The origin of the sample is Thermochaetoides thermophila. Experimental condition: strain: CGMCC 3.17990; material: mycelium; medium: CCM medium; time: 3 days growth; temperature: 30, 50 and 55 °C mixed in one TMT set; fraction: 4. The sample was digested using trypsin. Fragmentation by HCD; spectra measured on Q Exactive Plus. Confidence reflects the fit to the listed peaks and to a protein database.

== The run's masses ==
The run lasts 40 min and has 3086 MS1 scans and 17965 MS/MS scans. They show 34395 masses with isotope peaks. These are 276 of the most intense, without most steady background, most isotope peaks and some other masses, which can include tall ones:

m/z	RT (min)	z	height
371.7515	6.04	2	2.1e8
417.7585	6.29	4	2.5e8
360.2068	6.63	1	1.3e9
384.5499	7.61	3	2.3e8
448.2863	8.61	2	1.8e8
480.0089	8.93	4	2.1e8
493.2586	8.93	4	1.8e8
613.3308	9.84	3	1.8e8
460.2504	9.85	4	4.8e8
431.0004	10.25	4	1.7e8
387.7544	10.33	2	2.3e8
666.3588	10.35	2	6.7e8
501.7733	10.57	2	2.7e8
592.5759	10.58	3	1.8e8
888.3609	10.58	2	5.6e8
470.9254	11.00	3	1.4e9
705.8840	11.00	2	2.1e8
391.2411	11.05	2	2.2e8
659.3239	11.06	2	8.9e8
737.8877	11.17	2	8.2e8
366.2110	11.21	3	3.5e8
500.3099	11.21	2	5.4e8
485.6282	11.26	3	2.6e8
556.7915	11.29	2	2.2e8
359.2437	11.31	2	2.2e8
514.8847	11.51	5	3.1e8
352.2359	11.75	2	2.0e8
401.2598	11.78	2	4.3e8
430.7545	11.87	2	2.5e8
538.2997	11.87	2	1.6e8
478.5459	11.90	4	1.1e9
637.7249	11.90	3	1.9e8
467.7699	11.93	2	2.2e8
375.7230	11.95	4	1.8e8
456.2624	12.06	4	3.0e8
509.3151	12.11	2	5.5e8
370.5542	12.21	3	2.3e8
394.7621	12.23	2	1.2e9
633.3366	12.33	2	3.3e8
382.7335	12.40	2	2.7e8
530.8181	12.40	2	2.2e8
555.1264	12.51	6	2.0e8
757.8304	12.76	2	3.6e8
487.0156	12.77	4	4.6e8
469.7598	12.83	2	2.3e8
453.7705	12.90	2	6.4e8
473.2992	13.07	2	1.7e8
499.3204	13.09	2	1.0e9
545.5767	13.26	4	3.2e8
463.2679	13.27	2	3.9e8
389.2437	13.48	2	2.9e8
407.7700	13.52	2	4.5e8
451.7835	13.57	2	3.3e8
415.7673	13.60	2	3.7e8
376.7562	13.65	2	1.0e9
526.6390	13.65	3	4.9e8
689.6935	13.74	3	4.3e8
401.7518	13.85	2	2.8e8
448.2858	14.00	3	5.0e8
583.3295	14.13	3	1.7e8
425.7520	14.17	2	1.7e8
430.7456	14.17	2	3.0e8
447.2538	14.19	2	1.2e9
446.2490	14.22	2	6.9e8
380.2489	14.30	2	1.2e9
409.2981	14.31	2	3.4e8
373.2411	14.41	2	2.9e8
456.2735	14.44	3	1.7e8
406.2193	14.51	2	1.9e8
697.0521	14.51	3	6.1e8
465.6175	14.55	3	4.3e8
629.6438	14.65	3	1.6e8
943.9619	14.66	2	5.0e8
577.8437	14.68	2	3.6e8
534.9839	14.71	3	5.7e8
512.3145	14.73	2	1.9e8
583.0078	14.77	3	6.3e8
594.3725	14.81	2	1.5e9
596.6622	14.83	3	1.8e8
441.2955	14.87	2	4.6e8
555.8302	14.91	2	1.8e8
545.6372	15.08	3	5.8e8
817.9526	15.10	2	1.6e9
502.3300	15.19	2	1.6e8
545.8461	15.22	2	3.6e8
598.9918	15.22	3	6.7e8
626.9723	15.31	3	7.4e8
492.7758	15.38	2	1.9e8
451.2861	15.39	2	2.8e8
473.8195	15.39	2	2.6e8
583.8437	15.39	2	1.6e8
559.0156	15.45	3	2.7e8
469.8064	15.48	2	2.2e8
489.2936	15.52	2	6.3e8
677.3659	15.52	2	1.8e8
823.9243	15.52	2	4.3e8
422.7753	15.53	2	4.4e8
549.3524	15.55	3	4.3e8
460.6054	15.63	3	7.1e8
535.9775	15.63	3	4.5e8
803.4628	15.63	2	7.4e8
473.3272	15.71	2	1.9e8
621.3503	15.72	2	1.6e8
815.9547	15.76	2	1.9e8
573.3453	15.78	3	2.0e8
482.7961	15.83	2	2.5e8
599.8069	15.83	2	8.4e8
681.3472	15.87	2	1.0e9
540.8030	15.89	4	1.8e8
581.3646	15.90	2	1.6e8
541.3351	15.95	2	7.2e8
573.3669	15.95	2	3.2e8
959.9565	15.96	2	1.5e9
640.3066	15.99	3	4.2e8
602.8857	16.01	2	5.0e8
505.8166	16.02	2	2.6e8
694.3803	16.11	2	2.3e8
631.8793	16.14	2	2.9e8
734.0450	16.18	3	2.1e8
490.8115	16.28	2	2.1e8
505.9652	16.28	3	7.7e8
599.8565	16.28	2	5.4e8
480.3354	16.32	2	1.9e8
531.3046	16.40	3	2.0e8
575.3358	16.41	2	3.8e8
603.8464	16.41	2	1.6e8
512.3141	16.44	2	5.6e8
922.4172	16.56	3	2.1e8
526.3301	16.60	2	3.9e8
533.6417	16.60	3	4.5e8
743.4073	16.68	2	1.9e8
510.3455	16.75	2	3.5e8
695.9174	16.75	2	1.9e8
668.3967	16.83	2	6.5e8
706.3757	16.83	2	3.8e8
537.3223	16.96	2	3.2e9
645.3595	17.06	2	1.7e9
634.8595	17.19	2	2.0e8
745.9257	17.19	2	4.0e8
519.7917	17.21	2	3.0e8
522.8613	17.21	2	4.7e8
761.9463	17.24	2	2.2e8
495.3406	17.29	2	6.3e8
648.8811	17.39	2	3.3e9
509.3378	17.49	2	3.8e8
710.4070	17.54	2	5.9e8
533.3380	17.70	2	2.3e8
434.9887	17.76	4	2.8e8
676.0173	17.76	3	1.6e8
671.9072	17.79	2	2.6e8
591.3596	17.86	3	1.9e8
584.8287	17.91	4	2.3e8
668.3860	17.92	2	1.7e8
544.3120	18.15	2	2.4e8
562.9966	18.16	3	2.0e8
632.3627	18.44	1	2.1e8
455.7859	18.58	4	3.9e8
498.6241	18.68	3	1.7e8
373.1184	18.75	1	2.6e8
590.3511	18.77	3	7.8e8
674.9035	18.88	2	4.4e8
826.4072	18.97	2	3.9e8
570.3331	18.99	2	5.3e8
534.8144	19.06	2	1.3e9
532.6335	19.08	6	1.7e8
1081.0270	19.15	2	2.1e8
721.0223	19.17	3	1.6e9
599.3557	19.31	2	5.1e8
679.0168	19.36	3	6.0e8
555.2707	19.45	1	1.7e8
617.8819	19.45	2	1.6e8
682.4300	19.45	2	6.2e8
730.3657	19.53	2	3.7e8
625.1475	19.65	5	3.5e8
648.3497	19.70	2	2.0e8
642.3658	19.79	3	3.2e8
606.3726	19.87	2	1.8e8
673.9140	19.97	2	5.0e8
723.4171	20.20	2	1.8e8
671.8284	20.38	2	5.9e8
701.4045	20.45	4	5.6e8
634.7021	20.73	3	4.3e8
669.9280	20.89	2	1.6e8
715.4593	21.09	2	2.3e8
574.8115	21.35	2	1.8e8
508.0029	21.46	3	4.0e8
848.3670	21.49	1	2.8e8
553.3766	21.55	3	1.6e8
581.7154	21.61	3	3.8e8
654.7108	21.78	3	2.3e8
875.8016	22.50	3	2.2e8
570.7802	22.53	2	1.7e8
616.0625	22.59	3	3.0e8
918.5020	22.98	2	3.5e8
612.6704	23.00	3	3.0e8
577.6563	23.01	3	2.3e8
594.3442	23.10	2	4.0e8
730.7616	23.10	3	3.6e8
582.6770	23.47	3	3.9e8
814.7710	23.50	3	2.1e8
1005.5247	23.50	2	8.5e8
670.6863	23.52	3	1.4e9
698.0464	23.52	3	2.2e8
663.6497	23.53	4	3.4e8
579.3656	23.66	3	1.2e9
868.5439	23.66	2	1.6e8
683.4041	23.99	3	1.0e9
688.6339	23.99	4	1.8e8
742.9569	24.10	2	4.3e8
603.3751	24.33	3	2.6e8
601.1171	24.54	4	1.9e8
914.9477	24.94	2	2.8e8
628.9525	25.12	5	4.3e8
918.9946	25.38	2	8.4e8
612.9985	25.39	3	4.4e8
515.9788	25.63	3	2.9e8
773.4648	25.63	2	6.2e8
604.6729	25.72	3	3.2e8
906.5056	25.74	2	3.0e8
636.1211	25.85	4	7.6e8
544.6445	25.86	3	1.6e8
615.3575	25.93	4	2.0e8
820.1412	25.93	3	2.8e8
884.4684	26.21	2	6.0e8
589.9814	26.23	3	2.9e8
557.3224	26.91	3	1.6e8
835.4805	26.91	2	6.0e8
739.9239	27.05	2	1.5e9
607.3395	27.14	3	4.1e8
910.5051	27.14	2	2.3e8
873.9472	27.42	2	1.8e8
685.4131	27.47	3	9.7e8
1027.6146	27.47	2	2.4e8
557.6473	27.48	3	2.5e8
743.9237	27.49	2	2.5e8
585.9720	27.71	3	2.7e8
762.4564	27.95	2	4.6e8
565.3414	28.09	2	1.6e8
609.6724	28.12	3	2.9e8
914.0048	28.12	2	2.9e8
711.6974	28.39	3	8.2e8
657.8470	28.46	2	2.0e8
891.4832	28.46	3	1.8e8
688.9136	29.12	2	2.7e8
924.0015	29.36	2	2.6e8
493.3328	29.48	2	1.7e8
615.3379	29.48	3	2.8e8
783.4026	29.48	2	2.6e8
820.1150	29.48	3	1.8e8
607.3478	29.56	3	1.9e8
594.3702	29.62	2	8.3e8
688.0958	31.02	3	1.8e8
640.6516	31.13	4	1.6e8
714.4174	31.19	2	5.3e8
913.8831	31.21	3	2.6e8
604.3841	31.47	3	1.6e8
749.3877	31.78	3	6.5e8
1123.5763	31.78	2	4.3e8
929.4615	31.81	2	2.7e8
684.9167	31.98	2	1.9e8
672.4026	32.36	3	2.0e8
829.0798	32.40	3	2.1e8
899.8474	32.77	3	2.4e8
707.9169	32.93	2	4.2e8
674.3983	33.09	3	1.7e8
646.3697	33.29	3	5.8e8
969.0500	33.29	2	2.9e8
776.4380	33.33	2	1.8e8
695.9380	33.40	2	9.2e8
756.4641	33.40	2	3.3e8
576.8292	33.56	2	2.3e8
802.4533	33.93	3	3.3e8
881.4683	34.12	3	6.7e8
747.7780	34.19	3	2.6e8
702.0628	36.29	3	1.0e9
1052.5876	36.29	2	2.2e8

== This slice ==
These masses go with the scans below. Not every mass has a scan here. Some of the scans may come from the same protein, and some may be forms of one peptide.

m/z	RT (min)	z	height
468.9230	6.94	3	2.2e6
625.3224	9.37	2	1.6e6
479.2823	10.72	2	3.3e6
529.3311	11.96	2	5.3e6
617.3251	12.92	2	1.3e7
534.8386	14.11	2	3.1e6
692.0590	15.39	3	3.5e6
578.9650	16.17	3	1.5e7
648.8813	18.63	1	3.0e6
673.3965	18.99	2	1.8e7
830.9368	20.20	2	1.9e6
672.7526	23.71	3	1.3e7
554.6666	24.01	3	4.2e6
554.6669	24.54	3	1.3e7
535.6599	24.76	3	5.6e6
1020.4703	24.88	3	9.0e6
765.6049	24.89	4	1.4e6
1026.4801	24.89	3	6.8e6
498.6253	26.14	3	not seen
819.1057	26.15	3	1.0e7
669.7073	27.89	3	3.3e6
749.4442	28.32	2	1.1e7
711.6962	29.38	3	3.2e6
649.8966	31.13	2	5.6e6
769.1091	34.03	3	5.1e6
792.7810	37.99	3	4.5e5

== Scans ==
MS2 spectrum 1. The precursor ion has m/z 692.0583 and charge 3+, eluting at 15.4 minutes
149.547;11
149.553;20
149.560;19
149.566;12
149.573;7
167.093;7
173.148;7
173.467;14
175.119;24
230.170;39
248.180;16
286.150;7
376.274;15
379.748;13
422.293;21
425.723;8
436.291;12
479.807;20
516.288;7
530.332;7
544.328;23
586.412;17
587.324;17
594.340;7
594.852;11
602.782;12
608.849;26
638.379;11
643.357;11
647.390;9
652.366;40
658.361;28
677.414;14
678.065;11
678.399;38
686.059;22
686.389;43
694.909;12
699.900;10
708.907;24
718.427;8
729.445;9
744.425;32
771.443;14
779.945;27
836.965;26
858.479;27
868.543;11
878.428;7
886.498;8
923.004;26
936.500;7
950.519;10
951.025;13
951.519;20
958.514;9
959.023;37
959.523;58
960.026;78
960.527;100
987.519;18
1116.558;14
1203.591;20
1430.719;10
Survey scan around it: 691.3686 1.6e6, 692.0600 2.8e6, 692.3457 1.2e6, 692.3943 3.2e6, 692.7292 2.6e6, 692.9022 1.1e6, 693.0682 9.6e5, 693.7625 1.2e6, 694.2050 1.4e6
Possible peptides: no confident match

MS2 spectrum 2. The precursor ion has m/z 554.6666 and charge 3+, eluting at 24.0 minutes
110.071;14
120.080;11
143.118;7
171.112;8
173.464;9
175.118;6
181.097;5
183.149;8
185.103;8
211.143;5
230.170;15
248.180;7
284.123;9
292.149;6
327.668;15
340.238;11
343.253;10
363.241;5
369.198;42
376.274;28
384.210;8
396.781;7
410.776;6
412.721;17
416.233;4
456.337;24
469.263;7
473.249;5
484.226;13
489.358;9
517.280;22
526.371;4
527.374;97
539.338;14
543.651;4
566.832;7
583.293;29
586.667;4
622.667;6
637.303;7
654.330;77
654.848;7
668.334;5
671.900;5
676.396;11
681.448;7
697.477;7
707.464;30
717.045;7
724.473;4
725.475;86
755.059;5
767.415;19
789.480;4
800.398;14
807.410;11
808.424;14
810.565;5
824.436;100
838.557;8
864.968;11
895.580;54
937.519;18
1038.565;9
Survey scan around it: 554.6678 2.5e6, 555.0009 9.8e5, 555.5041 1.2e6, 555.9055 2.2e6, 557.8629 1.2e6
Possible peptides:
  [TMT6plex]-LLAPTIGIAVDH[Carbamidomethyl]R: 90%
What each peak is: 824.436: y_7; 527.374: b_3; 725.475: b_5; 654.330: y_5; 895.580: b_7; 369.198: y_2; 707.464: b_5-H2O; 583.293: y_4; 456.337: b_2; 767.415: y_6; 937.519: y_8; 412.721: y_7++; 230.170: tag ion; 327.668: y_5++; 110.071: H immonium; 484.226: y_3; 807.410: y_7-NH3; 343.253: b_1; 1038.565: y_9; 171.112: int(IG); 185.103: y_2++; 838.557: b_6; 384.210: y_6++; 469.263: y_8++; 697.477: a_5; 143.118: int(IG-CO); 637.303: y_5-NH3; 175.118: y_1; 292.149: y_4++; 810.565: a_6

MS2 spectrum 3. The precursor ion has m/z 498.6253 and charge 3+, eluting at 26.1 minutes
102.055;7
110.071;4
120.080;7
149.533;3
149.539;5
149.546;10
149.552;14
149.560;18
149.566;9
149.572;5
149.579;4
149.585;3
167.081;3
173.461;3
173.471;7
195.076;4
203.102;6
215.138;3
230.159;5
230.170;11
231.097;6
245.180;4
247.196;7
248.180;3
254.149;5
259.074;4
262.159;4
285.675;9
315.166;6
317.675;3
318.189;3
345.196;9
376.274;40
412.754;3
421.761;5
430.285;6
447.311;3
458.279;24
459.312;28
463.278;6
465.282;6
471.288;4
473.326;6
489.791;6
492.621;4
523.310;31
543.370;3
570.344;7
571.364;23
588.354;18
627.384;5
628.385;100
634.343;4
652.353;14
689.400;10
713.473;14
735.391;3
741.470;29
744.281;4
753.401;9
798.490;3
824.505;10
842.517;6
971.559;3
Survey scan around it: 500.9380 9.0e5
Possible peptides:
  [TMT6plex]-DLLGLTEM[Oxidation]K[TMT6plex]: 99%
What each peak is: 628.385: b_4; 376.274: y_1; 523.310: y_2; 741.470: b_5; 459.312: y_2-CH4SO; 458.279: b_2; 571.364: b_3; 588.354: y_3-CH4SO; 652.353: y_3; 713.473: a_5; 230.170: tag ion; 689.400: y_4-CH4SO; 824.505: b_6-H2O; 345.196: b_1; 753.401: y_4; 102.055: E immonium; 842.517: b_6; 231.097: int(TE); 203.102: int(TE-CO); 430.285: a_2; 230.159: y_2-CH4SO++; 262.159: y_2++; 634.343: y_3-H2O; 492.621: precursor-H2O+++; 735.391: y_4-H2O; 317.675: y_3-H2O++; 543.370: a_3; 215.138: int(LT); 971.559: b_7

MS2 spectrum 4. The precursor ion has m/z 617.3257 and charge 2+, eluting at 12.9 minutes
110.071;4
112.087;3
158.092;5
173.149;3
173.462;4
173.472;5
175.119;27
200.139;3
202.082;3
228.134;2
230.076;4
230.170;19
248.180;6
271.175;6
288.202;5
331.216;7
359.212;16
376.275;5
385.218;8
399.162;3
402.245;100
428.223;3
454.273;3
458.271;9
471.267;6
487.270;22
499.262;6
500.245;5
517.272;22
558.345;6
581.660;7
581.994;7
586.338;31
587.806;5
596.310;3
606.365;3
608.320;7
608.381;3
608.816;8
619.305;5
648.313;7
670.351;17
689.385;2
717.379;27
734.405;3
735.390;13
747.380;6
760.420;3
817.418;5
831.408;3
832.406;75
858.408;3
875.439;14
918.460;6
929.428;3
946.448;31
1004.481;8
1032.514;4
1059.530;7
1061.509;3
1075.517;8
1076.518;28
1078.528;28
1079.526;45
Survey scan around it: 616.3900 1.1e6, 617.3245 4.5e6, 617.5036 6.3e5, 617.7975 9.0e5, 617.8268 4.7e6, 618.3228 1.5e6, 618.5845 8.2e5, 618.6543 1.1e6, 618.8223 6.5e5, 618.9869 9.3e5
Possible peptides:
  [TMT6plex]-EQVMN[Deamidated]NIR: 99%
What each peak is: 402.245: y_3; 832.406: b_5; 946.448: b_6; 586.338: b_3; 175.119: y_1; 717.379: b_4; 487.270: b_2; 517.272: y_4; 230.170: tag ion; 359.212: b_1; 875.439: y_7; 608.816: precursor-NH3++; 385.218: y_3-NH3; 1059.530: b_7; 331.216: a_1; 648.313: y_5; 608.320: precursor-H2O++; 271.175: y_2-NH3; 558.345: a_3; 499.262: y_4-H2O; 747.380: y_6; 288.202: y_2; 158.092: y_1-NH3; 500.245: y_4-NH3; 230.076: int(N[Deamidated]N); 200.139: int(QV-CO); 929.428: b_6-NH3; 202.082: int(N[Deamidated]N-CO); 112.087: R-NH3 immonium; 858.408: y_7-NH3; 228.134: int(QV); 689.385: a_4

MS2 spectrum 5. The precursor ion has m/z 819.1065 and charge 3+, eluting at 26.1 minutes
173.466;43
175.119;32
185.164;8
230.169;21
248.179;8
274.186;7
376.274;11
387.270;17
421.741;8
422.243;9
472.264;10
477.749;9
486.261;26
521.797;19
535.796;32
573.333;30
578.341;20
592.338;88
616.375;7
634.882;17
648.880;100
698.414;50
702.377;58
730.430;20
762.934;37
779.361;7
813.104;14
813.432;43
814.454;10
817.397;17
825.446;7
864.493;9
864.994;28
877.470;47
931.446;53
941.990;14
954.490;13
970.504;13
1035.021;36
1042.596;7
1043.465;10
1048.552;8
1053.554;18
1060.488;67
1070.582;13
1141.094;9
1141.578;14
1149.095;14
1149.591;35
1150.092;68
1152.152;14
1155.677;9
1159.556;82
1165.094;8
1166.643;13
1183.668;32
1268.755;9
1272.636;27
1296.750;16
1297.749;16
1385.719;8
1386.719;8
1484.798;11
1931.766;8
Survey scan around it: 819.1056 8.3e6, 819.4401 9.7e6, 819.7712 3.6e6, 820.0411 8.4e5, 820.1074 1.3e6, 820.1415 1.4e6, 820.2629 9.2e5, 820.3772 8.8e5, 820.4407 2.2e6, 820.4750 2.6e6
Possible peptides:
  [TMT6plex]-MVRPEEVLIVENDEGEIVR: 99%
What each peak is: 648.880: b_9++; 592.338: b_8++; 1159.556: y_10; 1060.488: y_9; 702.377: y_6; 931.446: y_8; 698.414: b_10++; 877.470: b_13++; 813.432: precursor-NH3+++; 762.934: b_11++; 1035.021: b_16++; 1183.668: b_8; 535.796: b_7++; 175.119: y_1; 573.333: y_5; 1272.636: y_11; 486.261: b_6++; 230.169: tag ion; 1053.554: b_7-NH3; 387.270: y_3; 817.397: y_7; 1297.749: b_9 isotope; 1296.750: b_9; 813.104: precursor-H2O+++; 941.990: b_14++; 954.490: b_6-NH3; 1070.582: b_7; 1166.643: b_8-NH3; 970.504: b_15++; 1484.798: y_13; 1043.465: y_9-NH3; 1268.755: a_9; 422.243: b_5++ isotope; 477.749: b_6-NH3++; 1155.677: a_8; 1141.094: b_18++; 421.741: b_5++; 1386.719: y_12 isotope; 1385.719: y_12; 825.446: b_5-NH3; 274.186: y_2; 616.375: b_3

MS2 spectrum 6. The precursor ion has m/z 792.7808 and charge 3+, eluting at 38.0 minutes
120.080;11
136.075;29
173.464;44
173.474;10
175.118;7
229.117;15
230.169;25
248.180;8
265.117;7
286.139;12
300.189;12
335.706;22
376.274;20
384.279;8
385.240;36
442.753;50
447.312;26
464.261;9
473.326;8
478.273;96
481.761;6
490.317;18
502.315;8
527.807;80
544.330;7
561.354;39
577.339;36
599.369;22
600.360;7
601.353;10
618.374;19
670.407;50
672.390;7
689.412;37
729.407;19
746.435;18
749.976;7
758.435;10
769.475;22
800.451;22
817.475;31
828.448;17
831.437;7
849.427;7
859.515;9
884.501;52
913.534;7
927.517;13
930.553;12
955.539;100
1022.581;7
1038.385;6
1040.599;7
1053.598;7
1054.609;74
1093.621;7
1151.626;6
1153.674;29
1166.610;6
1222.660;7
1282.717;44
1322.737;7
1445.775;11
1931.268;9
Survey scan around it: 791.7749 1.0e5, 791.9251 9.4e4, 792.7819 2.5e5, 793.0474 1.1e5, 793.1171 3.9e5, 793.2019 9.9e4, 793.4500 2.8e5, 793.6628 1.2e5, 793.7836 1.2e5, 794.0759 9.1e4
Possible peptides:
  [TMT6plex]-QGAIIRADVHMGPDGRPK[TMT6plex]: 70%
What each peak is: 955.539: y_7; 478.273: y_7++; 527.807: b_8++; 1054.609: b_8; 577.339: b_9++; 1153.674: b_9; 230.169: tag ion; 599.369: b_4; 376.274: y_1; 286.139: int(ADV); 473.326: y_2

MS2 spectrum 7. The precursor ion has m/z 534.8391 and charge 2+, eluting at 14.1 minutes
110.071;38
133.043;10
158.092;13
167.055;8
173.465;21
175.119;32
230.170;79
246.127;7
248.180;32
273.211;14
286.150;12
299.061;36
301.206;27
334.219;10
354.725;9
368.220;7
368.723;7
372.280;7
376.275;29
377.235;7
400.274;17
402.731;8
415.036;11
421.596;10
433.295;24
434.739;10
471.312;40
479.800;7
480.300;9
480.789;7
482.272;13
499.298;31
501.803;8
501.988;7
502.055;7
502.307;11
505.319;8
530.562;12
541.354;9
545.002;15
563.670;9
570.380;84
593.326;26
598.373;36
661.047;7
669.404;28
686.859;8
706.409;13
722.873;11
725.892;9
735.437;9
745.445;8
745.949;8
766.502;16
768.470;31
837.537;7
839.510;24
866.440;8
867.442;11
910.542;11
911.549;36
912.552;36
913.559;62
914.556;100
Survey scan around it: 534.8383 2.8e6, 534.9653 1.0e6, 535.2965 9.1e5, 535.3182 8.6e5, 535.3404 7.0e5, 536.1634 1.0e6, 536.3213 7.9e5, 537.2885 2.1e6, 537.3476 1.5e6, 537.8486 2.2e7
Possible peptides:
  [TMT6plex]-AVAVPVAGR: 99%
What each peak is: 570.380: b_4; 230.170: tag ion; 471.312: b_3; 175.119: y_1; 499.298: y_5; 768.470: y_8; 669.404: y_7; 301.206: b_1; 400.274: b_2; 766.502: b_6; 273.211: a_1; 482.272: y_5-NH3; 158.092: y_1-NH3; 286.150: y_3-NH3; 837.537: b_7; 372.280: a_2

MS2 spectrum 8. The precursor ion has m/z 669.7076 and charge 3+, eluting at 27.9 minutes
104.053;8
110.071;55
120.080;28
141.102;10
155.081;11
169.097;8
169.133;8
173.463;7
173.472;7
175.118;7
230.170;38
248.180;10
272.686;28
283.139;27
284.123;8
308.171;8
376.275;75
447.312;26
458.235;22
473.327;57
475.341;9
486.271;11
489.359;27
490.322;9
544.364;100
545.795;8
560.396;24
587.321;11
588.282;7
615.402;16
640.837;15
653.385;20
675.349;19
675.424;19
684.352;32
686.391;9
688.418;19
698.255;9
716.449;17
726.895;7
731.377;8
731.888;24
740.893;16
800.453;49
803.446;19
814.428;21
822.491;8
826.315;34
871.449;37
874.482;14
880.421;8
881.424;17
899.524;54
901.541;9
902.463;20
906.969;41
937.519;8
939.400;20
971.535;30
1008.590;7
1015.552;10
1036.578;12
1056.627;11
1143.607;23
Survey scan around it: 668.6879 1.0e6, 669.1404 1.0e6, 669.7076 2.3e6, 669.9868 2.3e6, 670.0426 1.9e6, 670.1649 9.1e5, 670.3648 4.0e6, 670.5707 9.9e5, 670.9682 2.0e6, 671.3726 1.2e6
Possible peptides:
  [TMT6plex]-LFYFVHPADGSAPK[TMT6plex]: 99%
What each peak is: 544.364: y_3; 376.275: y_1; 473.327: y_2; 110.071: H immonium; 899.524: b_5; 800.453: b_4; 230.170: tag ion; 971.535: y_8; 272.686: y_3++; 120.080: F immonium; 653.385: b_3; 688.418: y_5; 803.446: y_6; 874.482: y_7; 1036.578: b_6; 486.271: y_8++; 141.102: int(PA-CO); 490.322: b_2; 169.097: int(PA); 284.123: int(PAD); 545.795: y_9-H2O++; 1008.590: a_6

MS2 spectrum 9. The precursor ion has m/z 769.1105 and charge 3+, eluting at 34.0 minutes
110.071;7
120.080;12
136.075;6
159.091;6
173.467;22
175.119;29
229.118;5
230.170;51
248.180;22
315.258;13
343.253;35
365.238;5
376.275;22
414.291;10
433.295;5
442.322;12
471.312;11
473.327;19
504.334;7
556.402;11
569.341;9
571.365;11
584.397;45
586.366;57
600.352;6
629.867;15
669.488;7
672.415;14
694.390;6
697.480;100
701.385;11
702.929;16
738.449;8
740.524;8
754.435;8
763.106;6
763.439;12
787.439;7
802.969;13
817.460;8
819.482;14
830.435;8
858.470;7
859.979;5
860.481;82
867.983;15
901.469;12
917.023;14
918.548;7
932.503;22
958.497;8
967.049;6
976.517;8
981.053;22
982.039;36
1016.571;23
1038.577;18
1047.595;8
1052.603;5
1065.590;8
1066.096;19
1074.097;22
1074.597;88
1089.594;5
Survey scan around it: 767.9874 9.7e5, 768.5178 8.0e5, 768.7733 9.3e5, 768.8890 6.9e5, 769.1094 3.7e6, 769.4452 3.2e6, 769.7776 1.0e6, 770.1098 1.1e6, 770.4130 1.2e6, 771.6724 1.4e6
Possible peptides:
  [TMT6plex]-LVETFVEK[TMT6plex]AEDLQAVR: 99%
What each peak is: 860.481: b_11++; 586.366: y_5; 230.170: tag ion; 982.039: y_15++; 343.253: b_1; 175.119: y_1; 1016.571: b_14++; 981.053: b_13++; 932.503: y_14++; 1066.096: b_15++; 702.929: b_8++; 629.867: y_9++; 867.983: y_13++; 917.023: b_12++; 672.415: b_4; 819.482: b_5; 315.258: a_1; 802.969: b_10++; 120.080: F immonium; 763.439: precursor-NH3+++; 901.469: y_8; 442.322: b_2; 571.365: b_3; 569.341: y_5-NH3; 1047.595: b_7; 738.449: b_9++; 830.435: y_7; 817.460: y_12++; 918.548: b_6; 694.390: y_10++; 763.106: precursor-H2O+++; 229.118: int(VE)

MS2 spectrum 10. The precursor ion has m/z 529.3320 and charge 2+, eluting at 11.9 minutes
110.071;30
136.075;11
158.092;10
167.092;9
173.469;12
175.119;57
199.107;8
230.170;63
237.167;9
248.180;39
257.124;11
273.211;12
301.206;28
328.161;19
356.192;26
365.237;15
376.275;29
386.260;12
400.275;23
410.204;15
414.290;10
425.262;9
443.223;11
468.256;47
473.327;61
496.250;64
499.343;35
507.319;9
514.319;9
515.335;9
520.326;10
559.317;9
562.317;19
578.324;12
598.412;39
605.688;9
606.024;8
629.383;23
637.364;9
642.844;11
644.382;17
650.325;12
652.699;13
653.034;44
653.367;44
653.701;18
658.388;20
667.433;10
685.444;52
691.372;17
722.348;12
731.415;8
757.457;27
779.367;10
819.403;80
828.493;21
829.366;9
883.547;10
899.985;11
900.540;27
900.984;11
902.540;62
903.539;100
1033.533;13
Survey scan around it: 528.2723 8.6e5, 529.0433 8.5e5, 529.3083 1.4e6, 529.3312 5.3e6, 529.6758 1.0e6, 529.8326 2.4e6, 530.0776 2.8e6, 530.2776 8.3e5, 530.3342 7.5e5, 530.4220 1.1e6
Possible peptides:
  [TMT6plex]-AVVVSPTR: 99%
What each peak is: 230.170: tag ion; 175.119: y_1; 685.444: b_5; 598.412: b_4; 499.343: b_3; 301.206: b_1; 757.457: y_7; 356.192: y_3-NH3; 400.275: b_2; 658.388: y_6; 273.211: a_1; 443.223: y_4-NH3; 520.326: precursor-H2O++; 883.547: b_7; 667.433: b_5-H2O; 158.092: y_1-NH3; 559.317: y_5

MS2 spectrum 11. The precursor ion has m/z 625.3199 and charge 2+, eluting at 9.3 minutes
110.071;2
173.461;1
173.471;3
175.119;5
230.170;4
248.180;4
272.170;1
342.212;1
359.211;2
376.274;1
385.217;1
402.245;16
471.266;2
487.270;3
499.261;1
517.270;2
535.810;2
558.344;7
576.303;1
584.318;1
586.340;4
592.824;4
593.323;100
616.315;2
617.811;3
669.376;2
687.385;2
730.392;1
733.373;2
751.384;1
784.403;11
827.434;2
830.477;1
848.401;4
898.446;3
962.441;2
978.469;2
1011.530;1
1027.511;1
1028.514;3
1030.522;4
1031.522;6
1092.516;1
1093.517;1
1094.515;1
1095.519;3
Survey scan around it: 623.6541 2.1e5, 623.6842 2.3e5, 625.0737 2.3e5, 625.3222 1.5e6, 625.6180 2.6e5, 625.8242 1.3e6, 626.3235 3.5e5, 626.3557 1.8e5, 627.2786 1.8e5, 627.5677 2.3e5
Relative to scan 4, this peptide measures about 15.99 Da heavier. Shared peaks include that scan's b_1, b_2, b_3, y_1, y_3 and y_4. Moved by the same mass: scan 4's b_4 to 733.373, b_5 to 848.401, b_6 to 962.441.
Possible peptides:
  [TMT6plex]-EQVM[Oxidation]N[Deamidated]NIR: 99%
What each peak is: 593.323: precursor-CH4SO++; 402.245: y_3; 784.403: b_5-CH4SO; 558.344: a_3; 175.119: y_1; 586.340: b_3; 230.170: tag ion; 848.401: b_5; 487.270: b_2; 898.446: b_6-CH4SO; 359.211: b_1; 827.434: y_7-CH4SO; 517.270: y_4; 616.315: precursor-H2O++; 962.441: b_6; 733.373: b_4; 669.376: b_4-CH4SO; 1011.530: b_7-CH4SO; 385.217: y_3-NH3; 499.261: y_4-H2O

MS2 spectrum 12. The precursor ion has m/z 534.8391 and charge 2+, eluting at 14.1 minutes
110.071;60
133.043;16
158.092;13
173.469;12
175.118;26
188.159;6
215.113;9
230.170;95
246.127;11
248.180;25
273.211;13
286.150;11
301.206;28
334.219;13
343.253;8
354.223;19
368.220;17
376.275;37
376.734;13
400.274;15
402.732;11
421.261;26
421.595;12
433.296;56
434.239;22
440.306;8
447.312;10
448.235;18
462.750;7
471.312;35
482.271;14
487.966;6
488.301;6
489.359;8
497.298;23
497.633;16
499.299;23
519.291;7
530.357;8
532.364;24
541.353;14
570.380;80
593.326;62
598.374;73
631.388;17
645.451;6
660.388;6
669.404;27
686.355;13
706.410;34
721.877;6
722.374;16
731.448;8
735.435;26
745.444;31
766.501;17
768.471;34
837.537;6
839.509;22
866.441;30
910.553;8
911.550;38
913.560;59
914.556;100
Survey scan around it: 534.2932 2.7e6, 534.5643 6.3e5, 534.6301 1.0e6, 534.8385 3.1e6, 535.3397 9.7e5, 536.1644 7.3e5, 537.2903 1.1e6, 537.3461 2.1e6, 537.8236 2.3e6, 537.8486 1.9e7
The same precursor as scan 7 and at about the same time. Recurring here: scan 7's b_3, b_4, b_6, b_7, y_1, y_5, y_7 and y_8.
Possible peptides:
  [TMT6plex]-AVAVPVAGR: 99%
What each peak is: 230.170: tag ion; 570.380: b_4; 471.312: b_3; 768.471: y_8; 301.206: b_1; 669.404: y_7; 175.118: y_1; 499.299: y_5; 766.501: b_6; 400.274: b_2; 482.271: y_5-NH3; 158.092: y_1-NH3; 273.211: a_1; 286.150: y_3-NH3; 215.113: y_2-NH3; 837.537: b_7

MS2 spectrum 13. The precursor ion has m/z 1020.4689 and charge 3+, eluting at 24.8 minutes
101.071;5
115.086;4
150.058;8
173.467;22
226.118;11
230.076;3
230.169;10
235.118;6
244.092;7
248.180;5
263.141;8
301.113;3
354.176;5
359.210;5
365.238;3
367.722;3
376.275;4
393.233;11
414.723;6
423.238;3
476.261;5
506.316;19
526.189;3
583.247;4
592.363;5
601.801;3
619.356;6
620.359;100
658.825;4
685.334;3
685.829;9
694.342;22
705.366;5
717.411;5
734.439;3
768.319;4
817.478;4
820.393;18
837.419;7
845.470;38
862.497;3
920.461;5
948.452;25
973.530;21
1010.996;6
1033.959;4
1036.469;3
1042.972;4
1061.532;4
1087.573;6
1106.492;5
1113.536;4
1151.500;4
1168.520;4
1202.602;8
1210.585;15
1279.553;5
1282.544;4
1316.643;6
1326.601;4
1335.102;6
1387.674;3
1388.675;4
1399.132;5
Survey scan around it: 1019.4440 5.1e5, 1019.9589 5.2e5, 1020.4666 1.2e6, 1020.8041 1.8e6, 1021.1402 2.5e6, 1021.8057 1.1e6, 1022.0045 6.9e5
Possible peptides:
  [TMT6plex]-YLNPQQNDNAMDTDPHAGLTQDQIM: 99%
What each peak is: 620.359: b_3; 845.470: b_5; 973.530: b_6; 506.316: b_2; 1210.585: y_11; 393.233: b_1; 226.118: int(PQ); 230.169: tag ion; 1202.602: b_8; 263.141: y_2; 150.058: y_1; 244.092: int(QD); 1087.573: b_7; 235.118: int(PH); 1335.102: b_22++; 1316.643: b_9; 101.071: Q immonium; 476.261: int(PHAGL); 1106.492: b_18++; 354.176: int(PQQ); 1399.132: b_23++; 592.363: a_3; 717.411: b_4; 817.478: a_5; 1388.675: b_10 isotope; 1326.601: b_22-NH3++; 1113.536: y_10; 583.247: int(PQQND); 1033.959: b_16-NH3++; 1387.674: b_10; 301.113: int(DNA); 230.076: int(ND); 365.238: a_1

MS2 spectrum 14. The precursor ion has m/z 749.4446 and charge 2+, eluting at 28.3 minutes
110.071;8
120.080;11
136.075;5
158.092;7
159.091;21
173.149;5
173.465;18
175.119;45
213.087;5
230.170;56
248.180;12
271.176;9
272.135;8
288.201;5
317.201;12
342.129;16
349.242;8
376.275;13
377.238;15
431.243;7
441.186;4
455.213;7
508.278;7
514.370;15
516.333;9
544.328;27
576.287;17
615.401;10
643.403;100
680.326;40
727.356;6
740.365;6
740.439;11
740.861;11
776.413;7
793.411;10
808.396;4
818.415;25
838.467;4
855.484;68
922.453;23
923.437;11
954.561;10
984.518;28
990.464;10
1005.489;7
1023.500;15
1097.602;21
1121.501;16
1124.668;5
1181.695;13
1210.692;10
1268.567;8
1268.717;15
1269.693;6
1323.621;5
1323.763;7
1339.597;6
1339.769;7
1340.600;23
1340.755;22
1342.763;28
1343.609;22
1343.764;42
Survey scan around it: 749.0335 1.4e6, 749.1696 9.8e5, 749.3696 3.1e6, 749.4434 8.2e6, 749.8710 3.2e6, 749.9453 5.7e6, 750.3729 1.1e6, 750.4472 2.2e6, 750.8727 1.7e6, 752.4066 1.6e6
Possible peptides:
  [TMT6plex]-SGGLVPDELILR: 99%
What each peak is: 643.403: b_5; 855.484: b_7; 230.170: tag ion; 175.119: y_1; 984.518: b_8; 544.328: b_4; 1097.602: b_9; 342.129: int(PDE); 514.370: y_4; 1181.695: y_11; 317.201: b_1; 740.439: b_6; 954.561: y_8; 1210.692: b_10; 615.401: a_5; 516.333: a_4; 271.176: y_2-NH3; 455.213: int(PDEL); 158.092: y_1-NH3; 1323.763: b_11; 431.243: b_3; 288.201: y_2; 1124.668: y_10; 838.467: y_7-NH3
Probably mixed in: [TMT6plex]-FMGDIETWNR (2+), giving 508.278: b_2; 576.287: y_4; 680.326: b_4; 793.411: b_5; 818.415: y_6; 922.453: b_6; 990.464: y_8; 1023.500: b_7; 1121.501: y_9; 1323.621: b_9

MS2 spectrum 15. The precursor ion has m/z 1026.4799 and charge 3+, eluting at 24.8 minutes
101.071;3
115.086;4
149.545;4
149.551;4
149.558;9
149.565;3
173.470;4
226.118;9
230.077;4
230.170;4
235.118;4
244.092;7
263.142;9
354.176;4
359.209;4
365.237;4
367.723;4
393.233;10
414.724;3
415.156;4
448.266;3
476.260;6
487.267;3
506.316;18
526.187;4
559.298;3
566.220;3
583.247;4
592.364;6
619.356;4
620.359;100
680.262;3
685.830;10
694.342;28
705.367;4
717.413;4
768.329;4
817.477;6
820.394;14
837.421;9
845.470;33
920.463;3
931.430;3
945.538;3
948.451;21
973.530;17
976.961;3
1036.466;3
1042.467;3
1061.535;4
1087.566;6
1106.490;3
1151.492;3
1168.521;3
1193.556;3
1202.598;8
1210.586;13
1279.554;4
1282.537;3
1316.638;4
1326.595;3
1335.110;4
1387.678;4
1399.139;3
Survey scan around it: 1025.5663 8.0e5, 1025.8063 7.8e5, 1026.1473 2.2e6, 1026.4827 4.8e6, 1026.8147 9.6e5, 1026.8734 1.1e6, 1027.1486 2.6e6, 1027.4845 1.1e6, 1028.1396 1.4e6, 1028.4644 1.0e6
Possible peptides:
  [TMT6plex]-YLNPQQNDNAM[Oxidation]DTDPHAGLTQDQIM at M+2: 90%
What each peak is: 620.359: b_3; 845.470: b_5; 506.316: b_2; 973.530: b_6; 1210.586: y_11; 393.233: b_1; 226.118: int(PQ); 263.142: y_2; 1202.598: b_8; 244.092: int(QD); 1087.566: b_7; 592.364: a_3; 817.477: a_5; 476.260: int(PHAGL); 230.170: tag ion; 415.156: int(NDNA); 235.118: int(PH); 230.077: int(ND); 583.247: int(PQQND); 1387.678: b_10; 365.237: a_1; 1316.638: b_9; 717.413: b_4; 354.176: int(PQQ); 101.071: Q immonium; 945.538: a_6; 1193.556: y_11-NH3

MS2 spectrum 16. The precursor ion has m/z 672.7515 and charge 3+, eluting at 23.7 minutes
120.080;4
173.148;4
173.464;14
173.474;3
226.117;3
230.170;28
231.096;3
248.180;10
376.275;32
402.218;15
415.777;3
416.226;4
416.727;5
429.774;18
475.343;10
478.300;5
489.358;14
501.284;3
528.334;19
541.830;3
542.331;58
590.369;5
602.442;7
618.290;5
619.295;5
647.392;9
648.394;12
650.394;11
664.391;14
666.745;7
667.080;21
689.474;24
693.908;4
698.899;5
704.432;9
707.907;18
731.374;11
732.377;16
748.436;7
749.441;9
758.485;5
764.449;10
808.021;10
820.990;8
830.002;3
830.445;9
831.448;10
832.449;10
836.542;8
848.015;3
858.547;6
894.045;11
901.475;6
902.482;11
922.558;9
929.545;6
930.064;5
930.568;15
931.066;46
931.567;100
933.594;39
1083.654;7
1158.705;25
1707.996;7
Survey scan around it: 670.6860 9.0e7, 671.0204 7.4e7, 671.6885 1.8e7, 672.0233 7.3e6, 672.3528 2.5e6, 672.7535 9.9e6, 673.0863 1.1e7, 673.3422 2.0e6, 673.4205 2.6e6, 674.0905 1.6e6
Possible peptides:
  [TMT6plex]-GDVK[TMT6plex]PQPFSIIK[TMT6plex]: 99%
What each peak is: 542.331: b_6++; 933.594: y_6; 376.275: y_1; 230.170: tag ion; 1158.705: y_8; 689.474: y_4; 667.080: precursor-NH3+++; 707.907: b_9++; 429.774: b_4++; 402.218: b_2; 664.391: b_8++; 489.358: y_2; 764.449: b_10++; 808.021: y_10++; 836.542: y_5; 820.990: b_11++; 1083.654: b_6; 666.745: precursor-H2O+++; 602.442: y_3; 858.547: b_4; 698.899: b_9-H2O++; 758.485: y_9++; 478.300: b_5++; 120.080: F immonium; 226.117: int(PQ); 501.284: b_3

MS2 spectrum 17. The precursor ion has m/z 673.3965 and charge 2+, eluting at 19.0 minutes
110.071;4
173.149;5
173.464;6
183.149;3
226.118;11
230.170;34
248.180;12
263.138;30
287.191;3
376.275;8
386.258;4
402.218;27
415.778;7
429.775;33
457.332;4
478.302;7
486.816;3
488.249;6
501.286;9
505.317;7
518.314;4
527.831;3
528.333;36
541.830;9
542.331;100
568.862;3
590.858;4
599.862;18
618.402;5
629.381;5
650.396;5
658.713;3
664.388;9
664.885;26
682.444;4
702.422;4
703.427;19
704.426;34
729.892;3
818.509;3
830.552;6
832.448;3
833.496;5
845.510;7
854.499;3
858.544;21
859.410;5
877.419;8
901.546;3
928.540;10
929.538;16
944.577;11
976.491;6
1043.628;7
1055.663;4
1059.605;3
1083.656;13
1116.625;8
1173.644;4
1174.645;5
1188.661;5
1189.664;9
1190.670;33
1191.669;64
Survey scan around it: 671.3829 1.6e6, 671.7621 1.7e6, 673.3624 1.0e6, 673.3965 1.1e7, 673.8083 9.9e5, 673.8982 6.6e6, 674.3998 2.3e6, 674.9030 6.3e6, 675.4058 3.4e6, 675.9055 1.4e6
Against scan 16, the neutral mass is about 670.45 Da lighter. The peaks in common include that scan's b_2, b_3, b_4, b_4++, b_5++, b_6 and b_6++. Moved by the same mass: that scan's y_6 to 263.138 (y_2 here), y_8 to 488.249 (y_4 here).
Possible peptides:
  [TMT6plex]-GDVK[TMT6plex]PQPF: 99%
What each peak is: 542.331: b_6++; 230.170: tag ion; 429.775: b_4++; 263.138: y_2; 402.218: b_2; 664.885: precursor-NH3++; 858.544: b_4; 1083.656: b_6; 944.577: y_6; 664.388: precursor-H2O++; 501.286: b_3; 845.510: y_5; 478.302: b_5++; 830.552: a_4; 488.249: y_4; 1055.663: a_6; 590.858: b_7++; 682.444: int(VK[TMT6plex]PQ); 1059.605: y_7; 287.191: b_1

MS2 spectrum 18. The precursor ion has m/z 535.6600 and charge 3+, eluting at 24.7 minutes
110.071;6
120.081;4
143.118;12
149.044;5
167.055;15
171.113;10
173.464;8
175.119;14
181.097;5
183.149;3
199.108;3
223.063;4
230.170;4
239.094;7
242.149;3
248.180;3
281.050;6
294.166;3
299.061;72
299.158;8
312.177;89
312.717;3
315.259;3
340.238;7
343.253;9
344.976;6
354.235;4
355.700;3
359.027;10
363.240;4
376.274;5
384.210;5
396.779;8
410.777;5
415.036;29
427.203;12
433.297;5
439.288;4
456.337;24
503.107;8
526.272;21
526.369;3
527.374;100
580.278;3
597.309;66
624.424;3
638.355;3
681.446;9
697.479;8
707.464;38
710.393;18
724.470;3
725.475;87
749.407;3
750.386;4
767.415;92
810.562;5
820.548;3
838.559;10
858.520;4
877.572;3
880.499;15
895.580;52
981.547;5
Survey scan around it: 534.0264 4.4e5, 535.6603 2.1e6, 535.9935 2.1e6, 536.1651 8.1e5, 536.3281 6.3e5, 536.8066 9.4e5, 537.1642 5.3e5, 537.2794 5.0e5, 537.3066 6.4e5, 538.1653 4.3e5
Relative to scan 2, the neutral mass is about 57.02 Da lighter. The peaks in common include that scan's b_1, b_2, b_3, b_5, b_6, b_7 and y_1. Shifted by that mass, divided by the ion's charge: scan 2's y_2 to 312.177, y_3 to 427.203, y_4 to 526.272, y_5 to 597.309, y_5++ to 299.158.
Possible peptides:
  [TMT6plex]-LLAPTIGIAVDHR: 99%
What each peak is: 527.374: b_3; 767.415: y_7; 312.177: y_2; 725.475: b_5; 597.309: y_5; 895.580: b_7; 707.464: b_5-H2O; 456.337: b_2; 526.272: y_4; 710.393: y_6; 880.499: y_8; 175.119: y_1; 427.203: y_3; 143.118: int(IG-CO); 838.559: b_6; 171.113: int(IG); 343.253: b_1; 299.158: y_5++; 697.479: a_5; 110.071: H immonium; 981.547: y_9; 181.097: int(PT-H2O); 810.562: a_6; 384.210: y_7++; 230.170: tag ion; 750.386: y_7-NH3; 624.424: b_4; 294.166: y_2-H2O; 877.572: b_7-H2O; 199.108: int(PT); 580.278: y_5-NH3; 820.548: b_6-H2O; 242.149: int(GIA); 315.259: a_1; 749.407: y_7-H2O; 355.700: y_6++

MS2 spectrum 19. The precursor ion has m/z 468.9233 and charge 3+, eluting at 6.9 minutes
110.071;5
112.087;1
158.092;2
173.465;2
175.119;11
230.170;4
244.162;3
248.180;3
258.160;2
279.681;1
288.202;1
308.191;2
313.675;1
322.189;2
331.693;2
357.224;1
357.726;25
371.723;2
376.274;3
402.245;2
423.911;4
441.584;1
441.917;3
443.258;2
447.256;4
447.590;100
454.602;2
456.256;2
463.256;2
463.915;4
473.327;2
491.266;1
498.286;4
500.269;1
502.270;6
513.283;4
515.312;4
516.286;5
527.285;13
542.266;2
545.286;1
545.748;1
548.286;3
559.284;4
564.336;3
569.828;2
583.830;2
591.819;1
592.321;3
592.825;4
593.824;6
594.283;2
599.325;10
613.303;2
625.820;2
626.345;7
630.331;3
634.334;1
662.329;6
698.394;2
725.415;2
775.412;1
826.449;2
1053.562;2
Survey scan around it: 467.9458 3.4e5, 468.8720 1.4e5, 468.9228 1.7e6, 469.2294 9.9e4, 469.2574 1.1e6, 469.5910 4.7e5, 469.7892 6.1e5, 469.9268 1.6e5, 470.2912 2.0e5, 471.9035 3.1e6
Compared with scan 4, this peptide measures about 171.11 Da heavier. The peaks in common include scan 4's y_1, y_2 and y_3.
Possible peptides:
  [TMT6plex]-REQVM[Oxidation]NNIR: 99%
What each peak is: 447.590: precursor-CH4SO+++; 175.119: y_1; 599.325: y_5-CH4SO; 626.345: b_3-NH3; 516.286: y_4; 498.286: b_2-NH3; 515.312: b_2; 559.284: b_7++; 230.170: tag ion; 698.394: y_6-CH4SO; 725.415: b_4-NH3; 158.092: y_1-NH3; 322.189: b_3++; 826.449: y_7-CH4SO; 402.245: y_3; 258.160: b_2++; 371.723: b_4++; 1053.562: b_7-CH4SO; 112.087: R-NH3 immonium; 313.675: b_3-NH3++; 288.202: y_2

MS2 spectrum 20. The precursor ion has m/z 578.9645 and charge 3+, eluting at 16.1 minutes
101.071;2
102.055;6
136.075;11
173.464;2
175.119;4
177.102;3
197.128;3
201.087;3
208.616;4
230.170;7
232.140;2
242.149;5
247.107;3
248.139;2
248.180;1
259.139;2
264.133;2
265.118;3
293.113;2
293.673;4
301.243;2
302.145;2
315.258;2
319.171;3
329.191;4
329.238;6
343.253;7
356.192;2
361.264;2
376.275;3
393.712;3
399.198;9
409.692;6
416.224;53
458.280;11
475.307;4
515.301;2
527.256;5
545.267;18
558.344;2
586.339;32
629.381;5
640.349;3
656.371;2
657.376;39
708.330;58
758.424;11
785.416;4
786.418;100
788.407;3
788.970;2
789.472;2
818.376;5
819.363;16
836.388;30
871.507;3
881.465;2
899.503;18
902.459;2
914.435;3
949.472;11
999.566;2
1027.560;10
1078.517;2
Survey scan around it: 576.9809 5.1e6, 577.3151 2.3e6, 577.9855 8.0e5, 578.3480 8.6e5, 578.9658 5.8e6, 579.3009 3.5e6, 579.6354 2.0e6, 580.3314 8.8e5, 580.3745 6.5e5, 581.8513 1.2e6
Possible peptides:
  [TMT6plex]-VEQAEIQYEPSGR: 99%
What each peak is: 786.418: b_5; 708.330: y_6; 416.224: y_4; 657.376: b_4; 586.339: b_3; 836.388: y_7; 899.503: b_6; 545.267: y_5; 819.363: y_7-NH3; 458.280: b_2; 949.472: y_8; 136.075: Y immonium; 758.424: a_5; 1027.560: b_7; 399.198: y_4-NH3; 230.170: tag ion; 102.055: E immonium; 409.692: y_7-H2O++; 329.238: b_1; 242.149: int(IQ); 818.376: y_7-H2O; 629.381: a_4; 527.256: y_5-H2O; 175.119: y_1; 208.616: y_4++; 201.087: int(AE); 319.171: y_3; 871.507: a_6; 640.349: b_4-NH3; 265.118: int(YE-CO); 558.344: a_3; 293.113: int(YE); 302.145: y_3-NH3; 101.071: Q immonium; 232.140: y_2; 264.133: y_5-H2O++; 301.243: a_1; 1078.517: y_9; 999.566: a_7

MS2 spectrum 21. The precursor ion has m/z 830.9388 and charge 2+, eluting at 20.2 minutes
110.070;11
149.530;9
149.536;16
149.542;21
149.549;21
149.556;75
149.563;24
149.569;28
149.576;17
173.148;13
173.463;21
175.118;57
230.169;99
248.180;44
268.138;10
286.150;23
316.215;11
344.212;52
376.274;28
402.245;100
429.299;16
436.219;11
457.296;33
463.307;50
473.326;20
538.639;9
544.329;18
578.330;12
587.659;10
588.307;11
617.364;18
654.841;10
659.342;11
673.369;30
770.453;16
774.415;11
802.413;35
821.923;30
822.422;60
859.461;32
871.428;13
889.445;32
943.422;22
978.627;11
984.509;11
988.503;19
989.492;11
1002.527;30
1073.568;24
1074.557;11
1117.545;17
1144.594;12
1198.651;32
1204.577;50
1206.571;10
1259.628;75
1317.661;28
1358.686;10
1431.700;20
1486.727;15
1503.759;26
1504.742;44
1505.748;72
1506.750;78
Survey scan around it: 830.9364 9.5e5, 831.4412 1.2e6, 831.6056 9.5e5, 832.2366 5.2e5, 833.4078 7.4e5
Possible peptides:
  [TMT6plex]-NLSEESLAAN[Deamidated]VQR: 99%
What each peak is: 402.245: y_3; 230.169: tag ion; 1259.628: b_10; 822.422: precursor-NH3++; 175.118: y_1; 344.212: b_1; 1204.577: y_11; 802.413: b_5; 457.296: b_2; 859.461: y_8; 889.445: b_6; 1002.527: b_7; 673.369: b_4; 1317.661: y_12; 1073.568: b_8; 286.150: y_2-NH3; 988.503: y_9; 544.329: b_3; 1117.545: y_10; 429.299: a_2; 871.428: b_6-H2O; 1144.594: b_9; 659.342: y_6; 316.215: a_1; 984.509: b_7-H2O; 588.307: y_5; 774.415: a_5; 1358.686: b_11

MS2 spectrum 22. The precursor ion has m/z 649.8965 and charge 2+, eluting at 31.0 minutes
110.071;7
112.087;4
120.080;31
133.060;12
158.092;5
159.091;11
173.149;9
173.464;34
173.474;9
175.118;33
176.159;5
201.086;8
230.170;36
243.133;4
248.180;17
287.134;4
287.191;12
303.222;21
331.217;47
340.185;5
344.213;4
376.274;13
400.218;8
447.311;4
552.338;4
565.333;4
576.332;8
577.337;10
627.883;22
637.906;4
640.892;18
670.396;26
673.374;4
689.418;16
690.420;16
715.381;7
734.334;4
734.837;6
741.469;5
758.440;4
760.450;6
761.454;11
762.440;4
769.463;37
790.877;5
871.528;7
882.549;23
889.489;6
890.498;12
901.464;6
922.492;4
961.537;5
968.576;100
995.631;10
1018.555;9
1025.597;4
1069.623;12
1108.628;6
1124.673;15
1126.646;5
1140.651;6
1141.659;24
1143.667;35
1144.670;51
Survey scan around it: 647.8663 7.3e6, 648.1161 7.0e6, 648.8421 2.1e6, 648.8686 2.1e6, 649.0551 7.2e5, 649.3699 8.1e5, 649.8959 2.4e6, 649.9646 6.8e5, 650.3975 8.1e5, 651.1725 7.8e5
Possible peptides:
  [TMT6plex]-TPLEVILER: 99%
What each peak is: 968.576: y_8; 331.217: b_1; 769.463: b_5; 230.170: tag ion; 175.118: y_1; 670.396: b_4; 882.549: b_6; 303.222: a_1; 640.892: precursor-H2O++; 1124.673: b_8; 995.631: b_7; 400.218: y_3-NH3; 871.528: y_7; 741.469: a_5; 158.092: y_1-NH3; 340.185: int(PLE); 552.338: int(PLEVI); 112.087: R-NH3 immonium; 758.440: y_6; 287.134: y_2-NH3

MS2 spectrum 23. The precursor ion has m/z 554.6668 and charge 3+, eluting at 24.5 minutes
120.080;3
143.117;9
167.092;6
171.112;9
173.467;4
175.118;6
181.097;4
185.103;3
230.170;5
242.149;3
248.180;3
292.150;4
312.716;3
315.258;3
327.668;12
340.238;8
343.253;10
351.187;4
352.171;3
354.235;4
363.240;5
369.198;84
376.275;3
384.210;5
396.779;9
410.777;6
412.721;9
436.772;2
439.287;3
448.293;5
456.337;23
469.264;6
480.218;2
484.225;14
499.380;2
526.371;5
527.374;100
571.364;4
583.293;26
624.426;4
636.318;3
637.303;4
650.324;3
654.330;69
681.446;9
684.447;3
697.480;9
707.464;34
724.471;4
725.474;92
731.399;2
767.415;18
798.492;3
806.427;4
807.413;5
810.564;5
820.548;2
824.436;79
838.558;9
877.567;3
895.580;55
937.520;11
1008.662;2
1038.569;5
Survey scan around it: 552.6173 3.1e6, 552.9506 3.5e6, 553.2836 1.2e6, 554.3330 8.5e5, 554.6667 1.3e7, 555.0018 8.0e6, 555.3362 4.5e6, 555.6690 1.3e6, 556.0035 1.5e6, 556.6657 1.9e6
The same precursor as scan 2. Recurring here: scan 2's y_5++, y_6, y_6++, y_7, y_7++, y_8, y_8++ and y_9.
Possible peptides:
  [TMT6plex]-LLAPTIGIAVDH[Carbamidomethyl]R: 90%
What each peak is: 527.374: b_3; 725.474: b_5; 369.198: y_2; 824.436: y_7; 654.330: y_5; 895.580: b_7; 707.464: b_5-H2O; 583.293: y_4; 456.337: b_2; 767.415: y_6; 484.225: y_3; 327.668: y_5++; 937.520: y_8; 343.253: b_1; 412.721: y_7++; 143.117: int(IG-CO); 697.480: a_5; 171.112: int(IG); 838.558: b_6; 175.118: y_1; 469.264: y_8++; 230.170: tag ion; 810.564: a_6; 1038.569: y_9; 807.413: y_7-NH3; 384.210: y_6++; 637.303: y_5-NH3; 292.150: y_4++; 806.427: y_7-H2O; 351.187: y_2-H2O; 624.426: b_4; 636.318: y_5-H2O; 185.103: y_2++; 352.171: y_2-NH3; 315.258: a_1; 877.567: b_7-H2O; 242.149: int(GIA); 499.380: a_3; 1008.662: b_8; 820.548: b_6-H2O; 480.218: int(AVDH[Carbamidomethyl])

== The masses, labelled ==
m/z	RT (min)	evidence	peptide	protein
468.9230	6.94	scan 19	[TMT6plex]-REQVM[Oxidation]NNIR	RRM domain-containing protein (G0SB16)
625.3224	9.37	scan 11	[TMT6plex]-EQVM[Oxidation]N[Deamidated]NIR	RRM domain-containing protein (G0SB16)
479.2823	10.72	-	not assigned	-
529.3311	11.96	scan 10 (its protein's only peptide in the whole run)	[TMT6plex]-AVVVSPTR	RNA helicase (G0S9V9) (rests on one peptide)
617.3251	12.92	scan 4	[TMT6plex]-EQVMN[Deamidated]NIR	RRM domain-containing protein (G0SB16)
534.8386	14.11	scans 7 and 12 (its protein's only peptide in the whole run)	[TMT6plex]-AVAVPVAGR	Phosphatase-like protein (G0S1F5) (rests on one peptide)
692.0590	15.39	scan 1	not assigned	-
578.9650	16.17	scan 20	[TMT6plex]-VEQAEIQYEPSGR	RRM domain-containing protein (G0SB16)
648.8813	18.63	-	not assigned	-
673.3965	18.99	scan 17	[TMT6plex]-GDVK[TMT6plex]PQPF	Major facilitator superfamily (MFS) profile domain-containing protein (G0S2D4)
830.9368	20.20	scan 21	[TMT6plex]-NLSEESLAAN[Deamidated]VQR	60S ribosomal protein L13 (G0S992)
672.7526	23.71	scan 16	[TMT6plex]-GDVK[TMT6plex]PQPFSIIK[TMT6plex]	Major facilitator superfamily (MFS) profile domain-containing protein (G0S2D4)
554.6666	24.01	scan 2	[TMT6plex]-LLAPTIGIAVDH[Carbamidomethyl]R	60S ribosomal protein L13 (G0S992)
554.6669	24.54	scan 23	[TMT6plex]-LLAPTIGIAVDH[Carbamidomethyl]R	60S ribosomal protein L13 (G0S992)
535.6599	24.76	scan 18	[TMT6plex]-LLAPTIGIAVDHR	60S ribosomal protein L13 (G0S992)
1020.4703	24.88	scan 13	[TMT6plex]-YLNPQQNDNAMDTDPHAGLTQDQIM	RRM domain-containing protein (G0SB16)
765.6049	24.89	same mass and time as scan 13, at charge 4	[TMT6plex]-YLNPQQNDNAMDTDPHAGLTQDQIM	RRM domain-containing protein (G0SB16)
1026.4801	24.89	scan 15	[TMT6plex]-YLNPQQNDNAM[Oxidation]DTDPHAGLTQDQIM at M+2	RRM domain-containing protein (G0SB16)
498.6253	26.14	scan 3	[TMT6plex]-DLLGLTEM[Oxidation]K[TMT6plex]	Exportin-1 C-terminal domain-containing protein (G0RZB7)
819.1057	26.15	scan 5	[TMT6plex]-MVRPEEVLIVENDEGEIVR	Exportin-1 C-terminal domain-containing protein (G0RZB7)
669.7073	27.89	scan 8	[TMT6plex]-LFYFVHPADGSAPK[TMT6plex]	Exportin-1 C-terminal domain-containing protein (G0RZB7)
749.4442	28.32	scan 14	[TMT6plex]-SGGLVPDELILR	ADK2
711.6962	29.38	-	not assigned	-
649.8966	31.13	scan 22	[TMT6plex]-TPLEVILER	ADK2
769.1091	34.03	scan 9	[TMT6plex]-LVETFVEK[TMT6plex]AEDLQAVR	Exportin-1 C-terminal domain-containing protein (G0RZB7)
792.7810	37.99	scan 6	[TMT6plex]-QGAIIRADVHMGPDGRPK[TMT6plex] (uncertain)	RRM domain-containing protein (G0SB16), if the peptide is right

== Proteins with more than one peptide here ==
- Scans 2, 18, 21 and 23: 2 peptides of 60S ribosomal protein L13 (CTHT_0045000, G0S992, Chaetomium thermophilum). These scans cover residues 88-100 and 103-115 of its 213 residues.
- Scans 3, 5, 8 and 9: 4 peptides of Exportin-1 C-terminal domain-containing protein (CTHT_0002400, G0RZB7, Chaetomium thermophilum). These scans cover residues 387-405, 486-494, 721-736 and 914-927 of its 1043 residues.
- Scans 4, 11, 13, 15, 19 and 20: 4 peptides of RRM domain-containing protein (CTHT_0048550, G0SB16, Chaetomium thermophilum). These scans cover residues 230-238, 539-551 and 590-614 of its 614 residues. Scan 6 may belong here too.
- Scans 14 and 22: 2 peptides of GTP:AMP phosphotransferase, mitochondrial (ADK2, G0SHV0, Chaetomium thermophilum). These scans cover residues 62-73 and 174-182 of its 276 residues.
- Scans 16 and 17: 2 peptides of Major facilitator superfamily (MFS) profile domain-containing protein (CTHT_0016840, G0S2D4, Chaetomium thermophilum). These scans cover residues 419-430 of its 648 residues.